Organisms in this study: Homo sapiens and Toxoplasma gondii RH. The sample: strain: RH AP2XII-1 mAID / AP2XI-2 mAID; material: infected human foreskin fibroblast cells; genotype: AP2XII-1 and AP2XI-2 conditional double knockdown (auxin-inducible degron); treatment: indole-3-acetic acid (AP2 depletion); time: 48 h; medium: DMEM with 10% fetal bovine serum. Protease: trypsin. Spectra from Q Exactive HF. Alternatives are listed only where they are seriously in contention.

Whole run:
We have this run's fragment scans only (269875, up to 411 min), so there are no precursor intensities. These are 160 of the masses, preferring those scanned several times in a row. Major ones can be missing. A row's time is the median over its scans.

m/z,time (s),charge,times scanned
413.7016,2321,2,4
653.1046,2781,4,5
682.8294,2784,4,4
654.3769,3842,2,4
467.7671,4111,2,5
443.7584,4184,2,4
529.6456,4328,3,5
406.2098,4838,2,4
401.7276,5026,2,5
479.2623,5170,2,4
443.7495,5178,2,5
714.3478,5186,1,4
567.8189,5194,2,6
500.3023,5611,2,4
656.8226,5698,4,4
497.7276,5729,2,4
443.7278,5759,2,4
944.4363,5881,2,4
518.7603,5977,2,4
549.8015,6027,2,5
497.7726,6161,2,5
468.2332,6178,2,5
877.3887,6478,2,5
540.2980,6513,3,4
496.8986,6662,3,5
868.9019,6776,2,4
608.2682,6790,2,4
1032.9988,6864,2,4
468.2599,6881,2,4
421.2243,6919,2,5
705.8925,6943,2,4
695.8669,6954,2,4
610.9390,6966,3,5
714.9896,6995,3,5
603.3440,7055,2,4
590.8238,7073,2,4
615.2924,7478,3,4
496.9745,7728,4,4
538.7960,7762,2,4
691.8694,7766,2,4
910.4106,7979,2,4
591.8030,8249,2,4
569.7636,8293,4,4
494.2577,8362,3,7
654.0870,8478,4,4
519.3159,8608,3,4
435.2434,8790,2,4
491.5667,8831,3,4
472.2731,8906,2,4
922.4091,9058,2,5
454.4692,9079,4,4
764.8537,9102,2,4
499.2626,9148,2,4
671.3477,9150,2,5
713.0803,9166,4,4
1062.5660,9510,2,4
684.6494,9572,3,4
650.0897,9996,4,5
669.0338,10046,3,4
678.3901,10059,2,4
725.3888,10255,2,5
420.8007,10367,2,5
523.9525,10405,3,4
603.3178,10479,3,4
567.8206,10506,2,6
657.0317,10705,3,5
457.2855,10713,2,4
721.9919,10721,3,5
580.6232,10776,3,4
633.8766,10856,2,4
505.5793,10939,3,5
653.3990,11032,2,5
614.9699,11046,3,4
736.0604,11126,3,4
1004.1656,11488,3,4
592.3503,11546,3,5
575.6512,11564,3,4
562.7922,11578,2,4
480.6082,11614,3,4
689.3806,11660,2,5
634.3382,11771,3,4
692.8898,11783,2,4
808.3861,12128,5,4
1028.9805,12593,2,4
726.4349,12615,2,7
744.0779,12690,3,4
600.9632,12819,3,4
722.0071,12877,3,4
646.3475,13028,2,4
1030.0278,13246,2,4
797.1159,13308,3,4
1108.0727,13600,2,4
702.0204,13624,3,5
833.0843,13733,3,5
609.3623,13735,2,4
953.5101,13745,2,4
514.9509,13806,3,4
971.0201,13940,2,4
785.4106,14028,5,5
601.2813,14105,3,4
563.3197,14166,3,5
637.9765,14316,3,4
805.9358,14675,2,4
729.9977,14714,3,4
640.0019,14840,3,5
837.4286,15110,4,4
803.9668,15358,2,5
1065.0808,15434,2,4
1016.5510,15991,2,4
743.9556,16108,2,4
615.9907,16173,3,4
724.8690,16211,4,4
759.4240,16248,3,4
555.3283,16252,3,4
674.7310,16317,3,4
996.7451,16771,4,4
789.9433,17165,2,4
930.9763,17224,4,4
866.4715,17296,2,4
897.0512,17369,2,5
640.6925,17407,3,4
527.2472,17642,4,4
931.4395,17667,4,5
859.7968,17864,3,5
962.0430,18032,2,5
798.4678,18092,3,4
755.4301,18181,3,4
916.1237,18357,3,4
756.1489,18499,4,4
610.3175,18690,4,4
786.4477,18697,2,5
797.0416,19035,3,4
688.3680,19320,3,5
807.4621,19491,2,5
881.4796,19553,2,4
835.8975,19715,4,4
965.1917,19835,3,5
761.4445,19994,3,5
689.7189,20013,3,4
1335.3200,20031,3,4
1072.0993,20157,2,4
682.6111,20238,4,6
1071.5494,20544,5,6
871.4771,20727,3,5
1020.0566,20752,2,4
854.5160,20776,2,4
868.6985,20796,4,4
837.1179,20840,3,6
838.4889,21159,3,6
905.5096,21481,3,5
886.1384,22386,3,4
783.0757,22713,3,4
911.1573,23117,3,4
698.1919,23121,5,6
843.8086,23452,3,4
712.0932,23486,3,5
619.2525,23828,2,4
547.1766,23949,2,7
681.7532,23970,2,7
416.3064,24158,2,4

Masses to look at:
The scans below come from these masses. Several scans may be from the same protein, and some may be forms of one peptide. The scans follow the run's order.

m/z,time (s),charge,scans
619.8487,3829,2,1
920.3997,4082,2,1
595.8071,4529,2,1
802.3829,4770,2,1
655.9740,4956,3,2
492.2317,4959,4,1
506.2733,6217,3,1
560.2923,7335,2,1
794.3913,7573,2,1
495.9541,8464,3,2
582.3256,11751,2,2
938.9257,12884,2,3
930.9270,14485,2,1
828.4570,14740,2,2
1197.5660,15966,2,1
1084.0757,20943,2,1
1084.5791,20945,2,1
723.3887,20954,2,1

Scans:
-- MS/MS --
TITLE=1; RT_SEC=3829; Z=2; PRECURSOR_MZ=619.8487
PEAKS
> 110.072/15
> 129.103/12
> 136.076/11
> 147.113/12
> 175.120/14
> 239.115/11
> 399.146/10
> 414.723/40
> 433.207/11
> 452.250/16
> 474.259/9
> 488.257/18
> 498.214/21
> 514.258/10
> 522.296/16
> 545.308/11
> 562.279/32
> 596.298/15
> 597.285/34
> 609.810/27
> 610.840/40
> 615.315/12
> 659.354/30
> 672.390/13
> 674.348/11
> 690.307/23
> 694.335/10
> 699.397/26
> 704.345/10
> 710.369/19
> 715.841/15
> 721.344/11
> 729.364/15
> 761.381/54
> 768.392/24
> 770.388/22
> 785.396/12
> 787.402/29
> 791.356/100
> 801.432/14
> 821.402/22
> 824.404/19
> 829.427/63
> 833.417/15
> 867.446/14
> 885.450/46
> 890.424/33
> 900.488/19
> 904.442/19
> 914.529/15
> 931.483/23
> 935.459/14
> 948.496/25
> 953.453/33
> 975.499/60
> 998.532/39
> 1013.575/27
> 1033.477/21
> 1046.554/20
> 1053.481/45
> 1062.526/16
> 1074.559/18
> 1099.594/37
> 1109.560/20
Best candidate: QPLLQHEFVK 0.99
Explained peaks:
- b7-NH3, 829.43
- b8-H2O, 975.50
- p-H2O²⁺, 610.84
- b7-H2O²⁺, 414.72
- y5, 659.35
- y6, 787.40
- y8, 1013.58
- b6-H2O, 699.40
- y6-NH3, 770.39
- y7, 900.49
- b9-H2O, 1074.56
- b8-H2O²⁺, 488.26
- y4, 522.30
- imm. H, 110.07
- y1-H2O, 129.10
- y1, 147.11
Apparently also in the isolation window: HTIGVNYFGTK, charge 2, m/z 618.82; its peaks: b2 239.12, y4 452.25, y5 615.32, b7 785.40, y8 885.45, y9 998.53

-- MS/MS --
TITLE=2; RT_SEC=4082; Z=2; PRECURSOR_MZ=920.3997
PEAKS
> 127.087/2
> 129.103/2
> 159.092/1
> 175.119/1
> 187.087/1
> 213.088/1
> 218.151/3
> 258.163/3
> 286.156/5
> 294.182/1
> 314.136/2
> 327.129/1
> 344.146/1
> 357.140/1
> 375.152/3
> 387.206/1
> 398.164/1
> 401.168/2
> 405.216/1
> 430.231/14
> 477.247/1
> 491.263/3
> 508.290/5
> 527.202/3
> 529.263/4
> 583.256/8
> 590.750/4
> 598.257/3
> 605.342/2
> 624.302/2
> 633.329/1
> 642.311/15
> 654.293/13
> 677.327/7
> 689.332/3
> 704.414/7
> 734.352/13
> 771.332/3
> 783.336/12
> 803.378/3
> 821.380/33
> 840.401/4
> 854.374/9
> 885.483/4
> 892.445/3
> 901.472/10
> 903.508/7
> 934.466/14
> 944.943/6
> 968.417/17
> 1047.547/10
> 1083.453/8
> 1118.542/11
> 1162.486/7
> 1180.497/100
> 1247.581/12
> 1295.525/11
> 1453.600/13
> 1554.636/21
Best candidate: VWTGTDPDNAEAC(+57.02)EFK 0.99
Explained peaks:
- y10, 1180.50
- y14, 1554.64
- y8, 968.42
- y13, 1453.60
- y5, 654.29
- y6, 783.34
- y11, 1295.53
- y7, 854.37
- y9, 1083.45
- y4, 583.26
- y10-H2O, 1162.49
- b2, 286.16
- y10²⁺, 590.75
- a2, 258.16
- TGTD internal, 375.15
- TDP internal, 314.14
- y1-H2O, 129.10
- y2, 294.18
- DP internal, 213.09
- imm. W, 159.09
- PDN internal, 327.13
- y3-H2O, 405.22
- b3, 387.21

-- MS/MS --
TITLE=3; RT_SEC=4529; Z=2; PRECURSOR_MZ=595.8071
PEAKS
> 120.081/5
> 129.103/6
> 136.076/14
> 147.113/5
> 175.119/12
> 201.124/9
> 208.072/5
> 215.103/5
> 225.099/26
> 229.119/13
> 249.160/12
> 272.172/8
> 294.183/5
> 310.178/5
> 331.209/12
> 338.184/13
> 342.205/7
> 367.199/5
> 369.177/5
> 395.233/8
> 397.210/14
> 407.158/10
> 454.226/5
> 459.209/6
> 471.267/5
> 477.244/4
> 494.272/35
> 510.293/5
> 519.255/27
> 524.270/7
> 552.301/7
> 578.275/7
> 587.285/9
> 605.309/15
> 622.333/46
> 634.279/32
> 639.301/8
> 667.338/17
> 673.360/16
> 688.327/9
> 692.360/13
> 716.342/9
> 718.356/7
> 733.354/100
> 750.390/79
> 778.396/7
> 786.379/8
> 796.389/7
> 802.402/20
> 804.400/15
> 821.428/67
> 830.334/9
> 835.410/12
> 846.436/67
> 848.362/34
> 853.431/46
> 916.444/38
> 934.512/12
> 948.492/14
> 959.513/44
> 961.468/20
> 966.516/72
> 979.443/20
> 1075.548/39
Best candidate: SHLTLDEFTK 0.98
Explained peaks:
- y8, 966.52
- y7, 853.43
- b2, 225.10
- b6, 667.34
- b3, 338.18
- y5, 639.30
- y3, 395.23
- y4, 524.27
- y9²⁺, 552.30
- b7, 796.39
- TLDE internal, 459.21
- y1-H2O, 129.10
- y1, 147.11
- imm. F, 120.08
Apparently also in the isolation window: VDATEESDLAQQYGVR, charge 3, m/z 594.28; its peaks: y1 175.12, b2 215.10, y3 331.21, y4 494.27, y5 622.33, y6 750.39, y7 821.43, y8 934.51

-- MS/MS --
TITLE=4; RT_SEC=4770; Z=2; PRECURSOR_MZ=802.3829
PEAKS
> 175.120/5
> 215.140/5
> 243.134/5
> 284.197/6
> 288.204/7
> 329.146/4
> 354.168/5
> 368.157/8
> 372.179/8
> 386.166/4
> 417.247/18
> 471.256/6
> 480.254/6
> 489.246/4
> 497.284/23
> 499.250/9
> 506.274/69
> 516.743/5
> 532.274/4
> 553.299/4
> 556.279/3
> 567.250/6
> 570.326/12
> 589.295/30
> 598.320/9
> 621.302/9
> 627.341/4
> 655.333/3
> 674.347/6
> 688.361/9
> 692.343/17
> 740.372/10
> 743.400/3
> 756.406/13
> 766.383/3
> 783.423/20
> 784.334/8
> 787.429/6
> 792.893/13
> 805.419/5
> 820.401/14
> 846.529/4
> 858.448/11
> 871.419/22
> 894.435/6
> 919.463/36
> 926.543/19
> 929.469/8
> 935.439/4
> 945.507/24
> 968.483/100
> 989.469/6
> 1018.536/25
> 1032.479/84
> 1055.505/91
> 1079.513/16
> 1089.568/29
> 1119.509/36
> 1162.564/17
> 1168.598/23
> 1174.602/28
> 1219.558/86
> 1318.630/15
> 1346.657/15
Best candidate: ELELSPDQAAEM(+15.99)VR 0.90
Explained peaks:
- y9-CH4SO, 968.48
- y9, 1032.48
- y10, 1119.51
- y11-CH4SO, 1168.60
- y6, 692.34
- y7, 820.40
- y7-CH4SO, 756.41
- y5, 621.30
- b3, 372.18
- b8-H2O, 894.44
- y9²⁺, 516.74
- y1, 175.12
- b2, 243.13
- b3-H2O, 354.17
- a2, 215.14
- y8, 935.44
Apparently also in the isolation window: LSPETQSAIEQEIR, charge 2, m/z 800.91; its peaks: y2 288.20, y3 417.25, y5 674.35, y6 787.43, y8 945.51, y10 1174.60

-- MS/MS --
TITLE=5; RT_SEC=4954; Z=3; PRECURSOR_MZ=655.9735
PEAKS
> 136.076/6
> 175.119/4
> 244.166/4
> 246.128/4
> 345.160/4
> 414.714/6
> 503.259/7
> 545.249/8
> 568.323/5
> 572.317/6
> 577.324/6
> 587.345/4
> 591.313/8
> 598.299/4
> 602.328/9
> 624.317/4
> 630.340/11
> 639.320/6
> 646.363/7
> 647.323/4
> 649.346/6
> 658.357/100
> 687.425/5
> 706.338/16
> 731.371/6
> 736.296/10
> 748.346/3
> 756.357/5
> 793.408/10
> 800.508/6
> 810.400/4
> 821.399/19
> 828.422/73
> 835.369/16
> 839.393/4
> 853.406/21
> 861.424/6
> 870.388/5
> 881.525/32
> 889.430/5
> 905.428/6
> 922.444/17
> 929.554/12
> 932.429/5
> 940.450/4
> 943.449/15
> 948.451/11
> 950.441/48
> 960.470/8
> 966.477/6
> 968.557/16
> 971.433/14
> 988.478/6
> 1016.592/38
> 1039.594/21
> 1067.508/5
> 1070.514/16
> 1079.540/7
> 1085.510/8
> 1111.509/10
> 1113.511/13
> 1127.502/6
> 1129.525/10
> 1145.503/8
Best candidate: VREC(+57.02)LYEYFDSNDKK 0.90
Explained peaks:
- b7, 950.44
- y7, 853.41
- b6, 821.40
- a7, 922.44
- y6, 706.34
- b8, 1113.51
- a6, 793.41
- a8, 1085.51
- y9, 1145.50
- y5, 591.31
- b4, 545.25
- y9-H2O, 1127.50
- imm. Y, 136.08
- b7-H2O, 932.43
- y6-NH3²⁺, 345.16
Apparently also in the isolation window: VTYLVMDEADR, charge 2, m/z 656.31; its peaks: y1 175.12, y6 736.30, y7 835.37, y8 948.45, y9 1111.51

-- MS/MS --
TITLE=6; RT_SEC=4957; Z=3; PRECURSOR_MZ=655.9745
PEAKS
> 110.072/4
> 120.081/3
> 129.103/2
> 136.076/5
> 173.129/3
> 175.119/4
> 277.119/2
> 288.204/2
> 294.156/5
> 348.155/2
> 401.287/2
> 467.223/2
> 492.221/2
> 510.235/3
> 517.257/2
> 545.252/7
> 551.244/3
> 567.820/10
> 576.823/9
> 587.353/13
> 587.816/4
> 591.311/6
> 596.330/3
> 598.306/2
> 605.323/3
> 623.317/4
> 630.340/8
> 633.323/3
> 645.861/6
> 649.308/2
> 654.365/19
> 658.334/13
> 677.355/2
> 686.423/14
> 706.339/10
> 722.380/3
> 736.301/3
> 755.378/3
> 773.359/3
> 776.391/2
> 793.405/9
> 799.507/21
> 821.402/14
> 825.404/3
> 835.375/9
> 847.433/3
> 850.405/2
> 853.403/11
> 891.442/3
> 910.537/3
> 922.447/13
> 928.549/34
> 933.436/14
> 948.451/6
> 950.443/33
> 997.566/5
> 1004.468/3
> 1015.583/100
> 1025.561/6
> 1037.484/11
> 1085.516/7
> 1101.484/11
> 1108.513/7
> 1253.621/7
The same precursor as scan 5 and at about the same time. Recurring here: scan 5's b4, b6, b7, y5, y6 and y7.
Best candidate: VREC(+57.02)LYEYFDSNDKK 0.99
Explained peaks:
- b7, 950.44
- b6, 821.40
- b5, 658.33
- a7, 922.45
- y7, 853.40
- y6, 706.34
- a6, 793.41
- a5, 630.34
- b4, 545.25
- y5, 591.31
- imm. Y, 136.08
- imm. F, 120.08
- y1-H2O, 129.10
- a4, 517.26

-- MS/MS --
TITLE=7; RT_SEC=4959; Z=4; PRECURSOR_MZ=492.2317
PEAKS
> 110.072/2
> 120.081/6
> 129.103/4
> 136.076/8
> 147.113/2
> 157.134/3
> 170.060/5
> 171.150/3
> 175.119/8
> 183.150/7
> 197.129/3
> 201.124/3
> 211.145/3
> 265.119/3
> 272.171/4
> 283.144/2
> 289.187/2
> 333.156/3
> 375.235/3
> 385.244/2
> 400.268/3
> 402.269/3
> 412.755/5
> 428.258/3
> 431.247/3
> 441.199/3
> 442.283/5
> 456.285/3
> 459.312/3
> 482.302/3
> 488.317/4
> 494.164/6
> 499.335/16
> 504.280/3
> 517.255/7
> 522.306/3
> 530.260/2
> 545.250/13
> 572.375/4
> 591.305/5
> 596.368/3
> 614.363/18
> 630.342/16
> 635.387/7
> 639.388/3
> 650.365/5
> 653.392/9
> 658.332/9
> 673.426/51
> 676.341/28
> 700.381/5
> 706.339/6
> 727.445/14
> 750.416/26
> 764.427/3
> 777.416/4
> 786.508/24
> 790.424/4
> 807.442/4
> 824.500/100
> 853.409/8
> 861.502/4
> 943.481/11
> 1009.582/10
Same neutral mass as scan 5, at another charge and at about the same time. Recurring here: that scan's b4, y5, y6 and y7.
Best candidate: VREC(+57.02)LYEYFDSNDKK 0.90
Explained peaks:
- a5, 630.34
- b4, 545.25
- b5, 658.33
- imm. Y, 136.08
- y7, 853.41
- a4, 517.26
- y6, 706.34
- imm. F, 120.08
- y5, 591.31
- y1-H2O, 129.10
- y4, 504.28
- y1, 147.11

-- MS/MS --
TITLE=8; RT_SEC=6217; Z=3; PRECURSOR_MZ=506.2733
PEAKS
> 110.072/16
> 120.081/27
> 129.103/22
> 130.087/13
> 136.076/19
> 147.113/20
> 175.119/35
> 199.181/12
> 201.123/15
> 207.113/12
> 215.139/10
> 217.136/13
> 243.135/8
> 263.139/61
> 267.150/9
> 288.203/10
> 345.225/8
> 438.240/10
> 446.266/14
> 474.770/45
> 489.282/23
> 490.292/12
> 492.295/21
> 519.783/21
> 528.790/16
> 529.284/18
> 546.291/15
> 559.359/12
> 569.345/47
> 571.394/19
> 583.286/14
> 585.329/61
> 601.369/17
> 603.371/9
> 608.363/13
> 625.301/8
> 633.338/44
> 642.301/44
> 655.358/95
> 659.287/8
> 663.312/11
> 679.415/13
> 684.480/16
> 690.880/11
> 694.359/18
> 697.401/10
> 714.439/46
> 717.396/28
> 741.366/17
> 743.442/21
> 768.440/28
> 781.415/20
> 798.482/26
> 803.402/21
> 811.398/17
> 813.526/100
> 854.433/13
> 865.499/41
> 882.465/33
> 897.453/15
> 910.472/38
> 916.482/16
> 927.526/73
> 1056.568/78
Best candidate: M(+15.99)SLLEEELRGPVK 0.80
Explained peaks:
- y9, 1056.57
- y8, 927.53
- y10²⁺, 585.33
- y7, 798.48
- y1-H2O, 129.10
- y9-H2O²⁺, 519.78
- y1, 147.11
- y9²⁺, 528.79
- b8-CH4SO, 897.45
- y1-NH3, 130.09

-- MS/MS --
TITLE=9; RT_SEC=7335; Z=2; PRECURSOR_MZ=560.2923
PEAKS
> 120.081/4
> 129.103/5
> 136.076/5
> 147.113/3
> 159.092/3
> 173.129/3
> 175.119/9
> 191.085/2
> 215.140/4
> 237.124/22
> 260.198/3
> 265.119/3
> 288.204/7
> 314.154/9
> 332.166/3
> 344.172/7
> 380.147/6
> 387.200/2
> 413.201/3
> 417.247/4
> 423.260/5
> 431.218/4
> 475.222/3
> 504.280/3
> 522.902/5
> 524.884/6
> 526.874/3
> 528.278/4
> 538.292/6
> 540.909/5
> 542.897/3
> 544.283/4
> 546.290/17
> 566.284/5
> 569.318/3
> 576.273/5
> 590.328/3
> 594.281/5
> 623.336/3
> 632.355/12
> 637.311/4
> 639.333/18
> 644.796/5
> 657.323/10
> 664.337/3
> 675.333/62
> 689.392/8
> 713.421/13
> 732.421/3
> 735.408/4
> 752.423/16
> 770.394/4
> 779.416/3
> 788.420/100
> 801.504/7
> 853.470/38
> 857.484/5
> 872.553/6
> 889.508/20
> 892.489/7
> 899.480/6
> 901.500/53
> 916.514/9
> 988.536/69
Best candidate: MSLLEEELR 0.99
Explained peaks:
- y6, 788.42
- y8, 988.54
- y5, 675.33
- y7, 901.50
- y4, 546.29
- y5-H2O, 657.32
- b3-H2O, 314.15
- y1, 175.12
- y2, 288.20
- y3, 417.25
- y4-H2O, 528.28
- b3, 332.17
- a2, 191.09

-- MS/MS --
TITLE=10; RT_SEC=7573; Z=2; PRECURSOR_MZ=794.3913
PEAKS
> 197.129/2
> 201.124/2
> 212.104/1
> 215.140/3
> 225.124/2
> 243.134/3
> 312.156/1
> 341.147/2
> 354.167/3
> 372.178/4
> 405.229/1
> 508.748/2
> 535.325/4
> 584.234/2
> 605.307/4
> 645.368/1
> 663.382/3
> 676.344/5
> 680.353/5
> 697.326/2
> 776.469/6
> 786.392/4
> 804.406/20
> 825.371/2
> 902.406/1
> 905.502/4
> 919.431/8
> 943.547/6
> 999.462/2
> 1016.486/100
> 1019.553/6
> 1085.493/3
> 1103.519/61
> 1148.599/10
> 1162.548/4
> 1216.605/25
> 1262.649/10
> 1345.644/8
Relative to scan 4, this peptide measures about 15.98 Da lighter. Shared peaks include that scan's b2 and b3. Shifted by that mass, divided by the ion's charge: scan 4's y5 to 605.31, y6 to 676.34, y7 to 804.41, y9 to 1016.49, y9²⁺ to 508.75.
Best candidate: ELELSPDQAAEMVR 0.99
Explained peaks:
- y9, 1016.49
- y10, 1103.52
- y11, 1216.61
- y7, 804.41
- y8, 919.43
- y12, 1345.64
- y6, 676.34
- y5, 605.31
- b3, 372.18
- y7-H2O, 786.39
- a2, 215.14
- b3-H2O, 354.17
- b2, 243.13
- y9-NH3, 999.46
- y9²⁺, 508.75
- PDQ internal, 341.15
- LS internal, 201.12
- b2-H2O, 225.12
- y8-NH3, 902.41
- y3, 405.23
Apparently also in the isolation window: DIPNENELQFQIK, charge 2, m/z 794.41; its peaks: y4 535.33, y5 663.38, y6 776.47, y8 1019.55, y9 1148.60, y10 1262.65

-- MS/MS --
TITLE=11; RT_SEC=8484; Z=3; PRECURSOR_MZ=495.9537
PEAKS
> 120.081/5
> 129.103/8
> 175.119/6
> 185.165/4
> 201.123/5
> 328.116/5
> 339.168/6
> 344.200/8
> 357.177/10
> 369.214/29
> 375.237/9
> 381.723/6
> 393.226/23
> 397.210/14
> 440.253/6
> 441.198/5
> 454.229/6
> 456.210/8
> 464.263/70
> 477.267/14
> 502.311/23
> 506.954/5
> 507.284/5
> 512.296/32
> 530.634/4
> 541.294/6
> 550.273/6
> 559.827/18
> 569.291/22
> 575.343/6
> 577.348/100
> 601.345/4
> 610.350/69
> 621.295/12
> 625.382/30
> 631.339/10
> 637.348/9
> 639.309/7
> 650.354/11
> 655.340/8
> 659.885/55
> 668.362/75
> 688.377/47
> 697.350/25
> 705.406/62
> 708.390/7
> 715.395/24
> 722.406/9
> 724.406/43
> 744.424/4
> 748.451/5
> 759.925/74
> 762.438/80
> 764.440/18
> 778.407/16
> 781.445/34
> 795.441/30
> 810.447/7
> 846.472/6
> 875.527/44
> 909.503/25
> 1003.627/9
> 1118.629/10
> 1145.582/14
Best candidate: VLKPDDIQLAFAR 0.99
Explained peaks:
- y5, 577.35
- b6, 668.36
- y4, 464.26
- y6, 705.41
- y6-NH3, 688.38
- b7, 781.45
- b8, 909.50
- y3, 393.23
- b6-H2O, 650.35
- y11²⁺, 637.35
- KPDD internal, 456.21
- y1, 175.12
- imm. F, 120.08
- PDDI internal, 441.20
- PDD internal, 328.12
- a2, 185.17
Apparently also in the isolation window: QDLPNAM(+15.99)TAAEVTDKLHLHSIR, charge 5, m/z 496.06; its peaks: b3 357.18, y3 375.24, b4 454.23, y4 512.30, y5 625.38, b6 639.31, y6 762.44, y7 875.53

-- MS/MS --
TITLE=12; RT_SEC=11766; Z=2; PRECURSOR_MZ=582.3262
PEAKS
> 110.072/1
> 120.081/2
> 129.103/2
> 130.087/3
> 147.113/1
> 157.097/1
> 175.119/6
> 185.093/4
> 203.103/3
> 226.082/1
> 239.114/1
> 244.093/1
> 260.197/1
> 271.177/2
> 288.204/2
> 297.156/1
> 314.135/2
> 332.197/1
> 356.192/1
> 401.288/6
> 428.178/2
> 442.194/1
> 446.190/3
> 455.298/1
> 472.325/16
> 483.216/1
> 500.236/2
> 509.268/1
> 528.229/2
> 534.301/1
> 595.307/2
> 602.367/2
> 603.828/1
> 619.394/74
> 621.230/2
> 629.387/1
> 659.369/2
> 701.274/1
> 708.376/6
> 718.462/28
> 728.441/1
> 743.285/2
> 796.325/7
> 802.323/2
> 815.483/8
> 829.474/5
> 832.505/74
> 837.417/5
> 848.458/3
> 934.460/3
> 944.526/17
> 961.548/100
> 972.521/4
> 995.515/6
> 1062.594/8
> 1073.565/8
Best candidate: TTENVFALLR 0.99
Explained peaks:
- y8, 961.55
- y7, 832.51
- y5, 619.39
- y6, 718.46
- y8-NH3, 944.53
- y4, 472.33
- y9, 1062.59
- y7-NH3, 815.48
- y3, 401.29
- y1, 175.12
- b2-H2O, 185.09
- b2, 203.10
- b4, 446.19
- y2, 288.20
- b4-H2O, 428.18
- imm. F, 120.08
- b3-H2O, 314.14
- y2-NH3, 271.18
- y5-NH3, 602.37
- b5-NH3, 528.23
- EN internal, 244.09
- FAL internal, 332.20
- EN-H2O internal, 226.08
- y4-NH3, 455.30

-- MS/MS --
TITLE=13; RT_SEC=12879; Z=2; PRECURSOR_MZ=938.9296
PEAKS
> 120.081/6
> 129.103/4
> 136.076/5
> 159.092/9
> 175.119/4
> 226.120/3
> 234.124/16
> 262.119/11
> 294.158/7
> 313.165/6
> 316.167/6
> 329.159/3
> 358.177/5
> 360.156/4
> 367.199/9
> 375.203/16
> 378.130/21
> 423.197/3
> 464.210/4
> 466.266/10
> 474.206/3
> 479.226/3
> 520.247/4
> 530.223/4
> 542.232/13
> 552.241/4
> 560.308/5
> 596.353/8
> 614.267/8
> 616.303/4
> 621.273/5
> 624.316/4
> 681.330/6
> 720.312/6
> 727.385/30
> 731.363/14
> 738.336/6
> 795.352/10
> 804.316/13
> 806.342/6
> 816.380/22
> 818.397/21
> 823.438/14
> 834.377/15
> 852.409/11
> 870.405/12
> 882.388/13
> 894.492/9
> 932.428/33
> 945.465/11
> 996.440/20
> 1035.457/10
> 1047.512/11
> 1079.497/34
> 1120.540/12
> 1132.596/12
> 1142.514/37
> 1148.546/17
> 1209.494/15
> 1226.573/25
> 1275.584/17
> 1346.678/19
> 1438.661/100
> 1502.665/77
Best candidate: NFLPDFFNSGSVEEM(+15.99)K 0.99
Explained peaks:
- y13-CH4SO, 1438.66
- y13, 1502.67
- y10-CH4SO, 1079.50
- y11-CH4SO, 1226.57
- y8-CH4SO, 818.40
- y9, 996.44
- b3, 375.20
- a2, 234.12
- y7-CH4SO, 731.36
- y8, 882.39
- b2, 262.12
- y7, 795.35
- y6, 738.34
- y6-H2O, 720.31
- imm. F, 120.08
- b3-NH3, 358.18
- PDFFN internal, 621.27
- PDF internal, 360.16
- y4, 552.24
- y1-H2O, 129.10
- y3, 423.20

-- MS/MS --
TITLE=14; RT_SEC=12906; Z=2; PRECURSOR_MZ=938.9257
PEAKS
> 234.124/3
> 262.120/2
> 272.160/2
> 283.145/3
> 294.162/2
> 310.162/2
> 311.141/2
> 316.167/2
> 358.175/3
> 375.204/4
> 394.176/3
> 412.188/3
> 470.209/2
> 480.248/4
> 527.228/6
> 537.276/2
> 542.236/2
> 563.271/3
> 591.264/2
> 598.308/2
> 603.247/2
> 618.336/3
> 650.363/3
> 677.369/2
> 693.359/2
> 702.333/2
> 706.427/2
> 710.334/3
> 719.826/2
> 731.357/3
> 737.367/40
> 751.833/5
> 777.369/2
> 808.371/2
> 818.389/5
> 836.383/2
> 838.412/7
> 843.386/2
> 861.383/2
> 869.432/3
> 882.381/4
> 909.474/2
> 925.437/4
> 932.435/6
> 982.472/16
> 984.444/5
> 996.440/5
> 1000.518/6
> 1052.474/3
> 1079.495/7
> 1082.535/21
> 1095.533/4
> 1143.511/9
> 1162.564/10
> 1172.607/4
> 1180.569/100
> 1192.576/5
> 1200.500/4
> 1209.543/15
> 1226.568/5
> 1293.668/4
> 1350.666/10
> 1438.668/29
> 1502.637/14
Same precursor as scan 13 and at about the same time. The peaks in common include that scan's b2, b3, y8, y9 and y13.
Best candidate: NFLPDFFNSGSVEEM(+15.99)K 0.90
Explained peaks:
- b11-NH3, 1209.54
- y13, 1502.64
- y10, 1143.51
- y9-CH4SO, 932.44
- b11, 1226.57
- y9, 996.44
- y8-CH4SO, 818.39
- y13²⁺, 751.83
- b3, 375.20
- y8, 882.38
- a2, 234.12
- y7-CH4SO, 731.36
- b3-NH3, 358.18
- b2, 262.12
- y13-CH4SO²⁺, 719.83
- y14²⁺, 808.37

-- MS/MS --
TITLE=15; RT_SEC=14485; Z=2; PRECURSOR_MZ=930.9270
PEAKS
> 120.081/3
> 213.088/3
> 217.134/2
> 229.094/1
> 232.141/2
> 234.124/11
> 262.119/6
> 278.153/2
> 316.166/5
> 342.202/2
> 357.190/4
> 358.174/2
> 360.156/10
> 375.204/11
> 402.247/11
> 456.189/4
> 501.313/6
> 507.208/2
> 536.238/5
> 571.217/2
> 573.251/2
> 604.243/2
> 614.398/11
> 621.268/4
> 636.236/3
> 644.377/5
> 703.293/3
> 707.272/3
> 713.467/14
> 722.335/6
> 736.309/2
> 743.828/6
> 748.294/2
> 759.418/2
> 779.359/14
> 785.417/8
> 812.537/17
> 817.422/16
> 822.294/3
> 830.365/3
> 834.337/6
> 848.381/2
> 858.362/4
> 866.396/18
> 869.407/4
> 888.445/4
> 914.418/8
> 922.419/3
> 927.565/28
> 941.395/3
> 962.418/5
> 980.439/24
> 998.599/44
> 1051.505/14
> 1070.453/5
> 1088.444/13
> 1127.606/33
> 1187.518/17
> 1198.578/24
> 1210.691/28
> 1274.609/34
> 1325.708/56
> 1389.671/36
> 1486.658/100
Compared with scan 14, the neutral mass is about 16.00 Da lighter. Shared peaks include that scan's b2 and b3. Shifted by that mass, divided by the ion's charge: scan 14's y8 to 866.40, y9 to 980.44, y13 to 1486.66, y13²⁺ to 743.83.
Best candidate: NFLPDFFNSGSVEEMK 0.99
Explained peaks:
- y13, 1486.66
- y9, 980.44
- y8, 866.40
- y7, 779.36
- a2, 234.12
- b3, 375.20
- PDF internal, 360.16
- b2, 262.12
- y13²⁺, 743.83
- y6, 722.34
- y9-H2O, 962.42
- y4, 536.24
- b3-H2O, 357.19
- PDFFN internal, 621.27
- p-NH3²⁺, 922.42
- imm. F, 120.08
- y8-H2O, 848.38
- b3-NH3, 358.17
- y2, 278.15

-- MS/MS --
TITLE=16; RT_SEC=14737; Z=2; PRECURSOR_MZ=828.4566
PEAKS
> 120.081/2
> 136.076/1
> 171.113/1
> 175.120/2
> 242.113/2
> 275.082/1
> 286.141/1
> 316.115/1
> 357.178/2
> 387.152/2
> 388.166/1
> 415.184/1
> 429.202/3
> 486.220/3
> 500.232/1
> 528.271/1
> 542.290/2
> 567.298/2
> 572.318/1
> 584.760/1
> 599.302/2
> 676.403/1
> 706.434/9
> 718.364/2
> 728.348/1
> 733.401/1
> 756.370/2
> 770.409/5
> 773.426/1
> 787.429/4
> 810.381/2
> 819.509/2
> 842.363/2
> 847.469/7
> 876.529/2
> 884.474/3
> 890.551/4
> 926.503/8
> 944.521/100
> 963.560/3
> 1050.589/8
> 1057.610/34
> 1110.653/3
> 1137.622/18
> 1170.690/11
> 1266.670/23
Best candidate: AVADEILPPSFLLDR 0.98
Explained peaks:
- y8, 944.52
- y9, 1057.61
- y10, 1170.69
- y8-H2O, 926.50
- y7, 847.47
- b5, 486.22
- ADEI internal, 429.20
- b6, 599.30
- imm. F, 120.08
- y1, 175.12
- b4, 357.18
- ADE internal, 316.12
- VADE internal, 415.18
- b2, 171.11
- VAD internal, 286.14

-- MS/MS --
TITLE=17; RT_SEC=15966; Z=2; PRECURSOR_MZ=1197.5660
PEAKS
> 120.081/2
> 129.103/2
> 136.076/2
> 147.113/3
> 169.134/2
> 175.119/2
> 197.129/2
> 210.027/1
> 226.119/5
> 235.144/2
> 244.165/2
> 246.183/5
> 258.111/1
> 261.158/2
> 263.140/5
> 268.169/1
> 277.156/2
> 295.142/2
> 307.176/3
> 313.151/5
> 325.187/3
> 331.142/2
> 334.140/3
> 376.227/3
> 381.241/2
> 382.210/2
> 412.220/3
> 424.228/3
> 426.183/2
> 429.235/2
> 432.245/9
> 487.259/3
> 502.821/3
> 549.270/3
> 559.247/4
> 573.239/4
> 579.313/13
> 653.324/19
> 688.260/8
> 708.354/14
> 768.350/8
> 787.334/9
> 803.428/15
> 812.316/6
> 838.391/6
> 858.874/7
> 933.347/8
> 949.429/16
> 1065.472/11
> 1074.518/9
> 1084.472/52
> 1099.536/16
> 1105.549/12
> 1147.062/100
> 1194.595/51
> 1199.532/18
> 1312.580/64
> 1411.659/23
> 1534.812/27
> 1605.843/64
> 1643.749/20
Best candidate: VYLFLDC(+57.02)AVLDGC(+57.02)VDESYVR selected as M+1 0.85
Explained peaks:
- y11, 1312.58
- y9, 1084.47
- y12, 1411.66
- y5, 653.32
- y6, 768.35
- b2, 263.14
- b3, 376.23
- y1, 175.12
- C(+57.02)AV internal, 331.14
- a2, 235.14
- imm. Y, 136.08
- imm. F, 120.08

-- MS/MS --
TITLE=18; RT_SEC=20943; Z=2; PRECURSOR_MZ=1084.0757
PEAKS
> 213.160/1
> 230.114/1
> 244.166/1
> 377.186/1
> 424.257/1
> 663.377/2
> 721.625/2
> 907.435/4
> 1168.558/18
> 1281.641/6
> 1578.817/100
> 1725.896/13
Best candidate: VLTQFPSLLNFDELEFVR 0.90
Explained peaks:
- y13, 1578.82
- y9, 1168.56
- y14, 1725.90
- y10, 1281.64
- y7, 907.44
- y5, 663.38
- TQ internal, 230.11
- b4-H2O, 424.26
- b2, 213.16

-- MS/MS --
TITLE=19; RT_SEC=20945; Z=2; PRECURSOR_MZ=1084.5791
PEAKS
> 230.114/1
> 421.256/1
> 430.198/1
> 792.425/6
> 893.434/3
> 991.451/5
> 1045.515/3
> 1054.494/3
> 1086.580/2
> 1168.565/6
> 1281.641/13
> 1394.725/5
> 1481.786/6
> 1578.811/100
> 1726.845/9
Best candidate: VLTQFPSLLNFDELEFVR selected as M+1 0.90
Explained peaks:
- y13, 1578.81
- y10, 1281.64
- y9, 1168.57
- y12, 1481.79
- y6, 792.43
- y11, 1394.73
- TQ internal, 230.11
- y3, 421.26

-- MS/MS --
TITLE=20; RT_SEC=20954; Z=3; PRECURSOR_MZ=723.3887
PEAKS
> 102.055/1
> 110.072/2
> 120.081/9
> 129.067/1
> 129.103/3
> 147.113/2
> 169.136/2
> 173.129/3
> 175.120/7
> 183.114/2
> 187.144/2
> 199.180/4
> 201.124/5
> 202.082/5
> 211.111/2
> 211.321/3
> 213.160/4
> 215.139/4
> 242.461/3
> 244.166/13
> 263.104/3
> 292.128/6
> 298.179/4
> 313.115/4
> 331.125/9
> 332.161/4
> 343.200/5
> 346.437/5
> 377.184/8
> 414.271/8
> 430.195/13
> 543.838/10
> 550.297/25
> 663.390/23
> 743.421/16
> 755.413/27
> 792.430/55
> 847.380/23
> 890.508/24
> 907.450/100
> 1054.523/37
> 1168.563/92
Best candidate: VLTQFPSLLNFDELEFVR selected as M+1 0.90
Explained peaks:
- y7, 907.45
- y9, 1168.56
- y6, 792.43
- y8, 1054.52
- b7-H2O, 755.41
- y4, 550.30
- y5, 663.39
- imm. F, 120.08
- TQF internal, 377.18
- y1, 175.12
- LTQ internal, 343.20
- SL internal, 201.12
- PSL internal, 298.18
- b2, 213.16
- FPS internal, 332.16
- LT internal, 215.14
- SL-CO internal, 173.13
- FD internal, 263.10
- SL-H2O internal, 183.11
- LT-CO internal, 187.14
- imm. E, 102.06

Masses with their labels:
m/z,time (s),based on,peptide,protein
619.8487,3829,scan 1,QPLLQHEFVK,MA3 domain protein (B6KN78)
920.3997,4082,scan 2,VWTGTDPDNAEAC(+57.02)EFK,MA3 domain protein (B6KN78)
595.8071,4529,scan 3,SHLTLDEFTK,MA3 domain protein (B6KN78)
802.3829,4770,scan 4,ELELSPDQAAEM(+15.99)VR,MA3 domain protein (B6KN78)
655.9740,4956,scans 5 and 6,VREC(+57.02)LYEYFDSNDKK,MA3 domain protein (B6KN78)
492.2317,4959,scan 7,VREC(+57.02)LYEYFDSNDKK,MA3 domain protein (B6KN78)
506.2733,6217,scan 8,M(+15.99)SLLEEELRGPVK (uncertain),"MA3 domain protein (B6KN78), if the peptide is right"
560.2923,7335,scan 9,MSLLEEELR,MA3 domain protein (B6KN78)
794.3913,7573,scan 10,ELELSPDQAAEMVR,MA3 domain protein (B6KN78)
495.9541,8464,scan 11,VLKPDDIQLAFAR,MA3 domain protein (B6KN78)
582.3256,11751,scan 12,TTENVFALLR,MA3 domain protein (B6KN78)
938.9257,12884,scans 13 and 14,NFLPDFFNSGSVEEM(+15.99)K,MA3 domain protein (B6KN78)
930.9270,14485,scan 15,NFLPDFFNSGSVEEMK,MA3 domain protein (B6KN78)
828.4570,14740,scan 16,AVADEILPPSFLLDR,MA3 domain protein (B6KN78)
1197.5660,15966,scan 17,VYLFLDC(+57.02)AVLDGC(+57.02)VDESYVR selected as M+1,MA3 domain protein (B6KN78)
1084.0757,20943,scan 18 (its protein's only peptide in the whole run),VLTQFPSLLNFDELEFVR,Protein farnesyltransferase/geranylgeranyltransferase type-1 subunit alpha (A0A0F7USN5) (rests on one peptide)
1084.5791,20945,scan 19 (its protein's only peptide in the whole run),VLTQFPSLLNFDELEFVR selected as M+1,Protein farnesyltransferase/geranylgeranyltransferase type-1 subunit alpha (A0A0F7USN5) (rests on one peptide)
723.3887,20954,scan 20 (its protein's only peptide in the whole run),VLTQFPSLLNFDELEFVR selected as M+1,Protein farnesyltransferase/geranylgeranyltransferase type-1 subunit alpha (A0A0F7USN5) (rests on one peptide)

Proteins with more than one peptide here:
- Scans 1, 2, 3, 4, 5, 6, 7, 9, 10, 11, 12, 13, 14, 15, 16 and 17: 11 peptides of MA3 domain protein (BN1205_033930, B6KN78, Toxoplasma gondii). These scans cover residues 11-19, 73-82, 178-197, 234-249, 257-266, 294-306, 332-346, 382-397, 400-414, 422-435 and 451-460 of its 515 residues. Scan 8 may belong here too.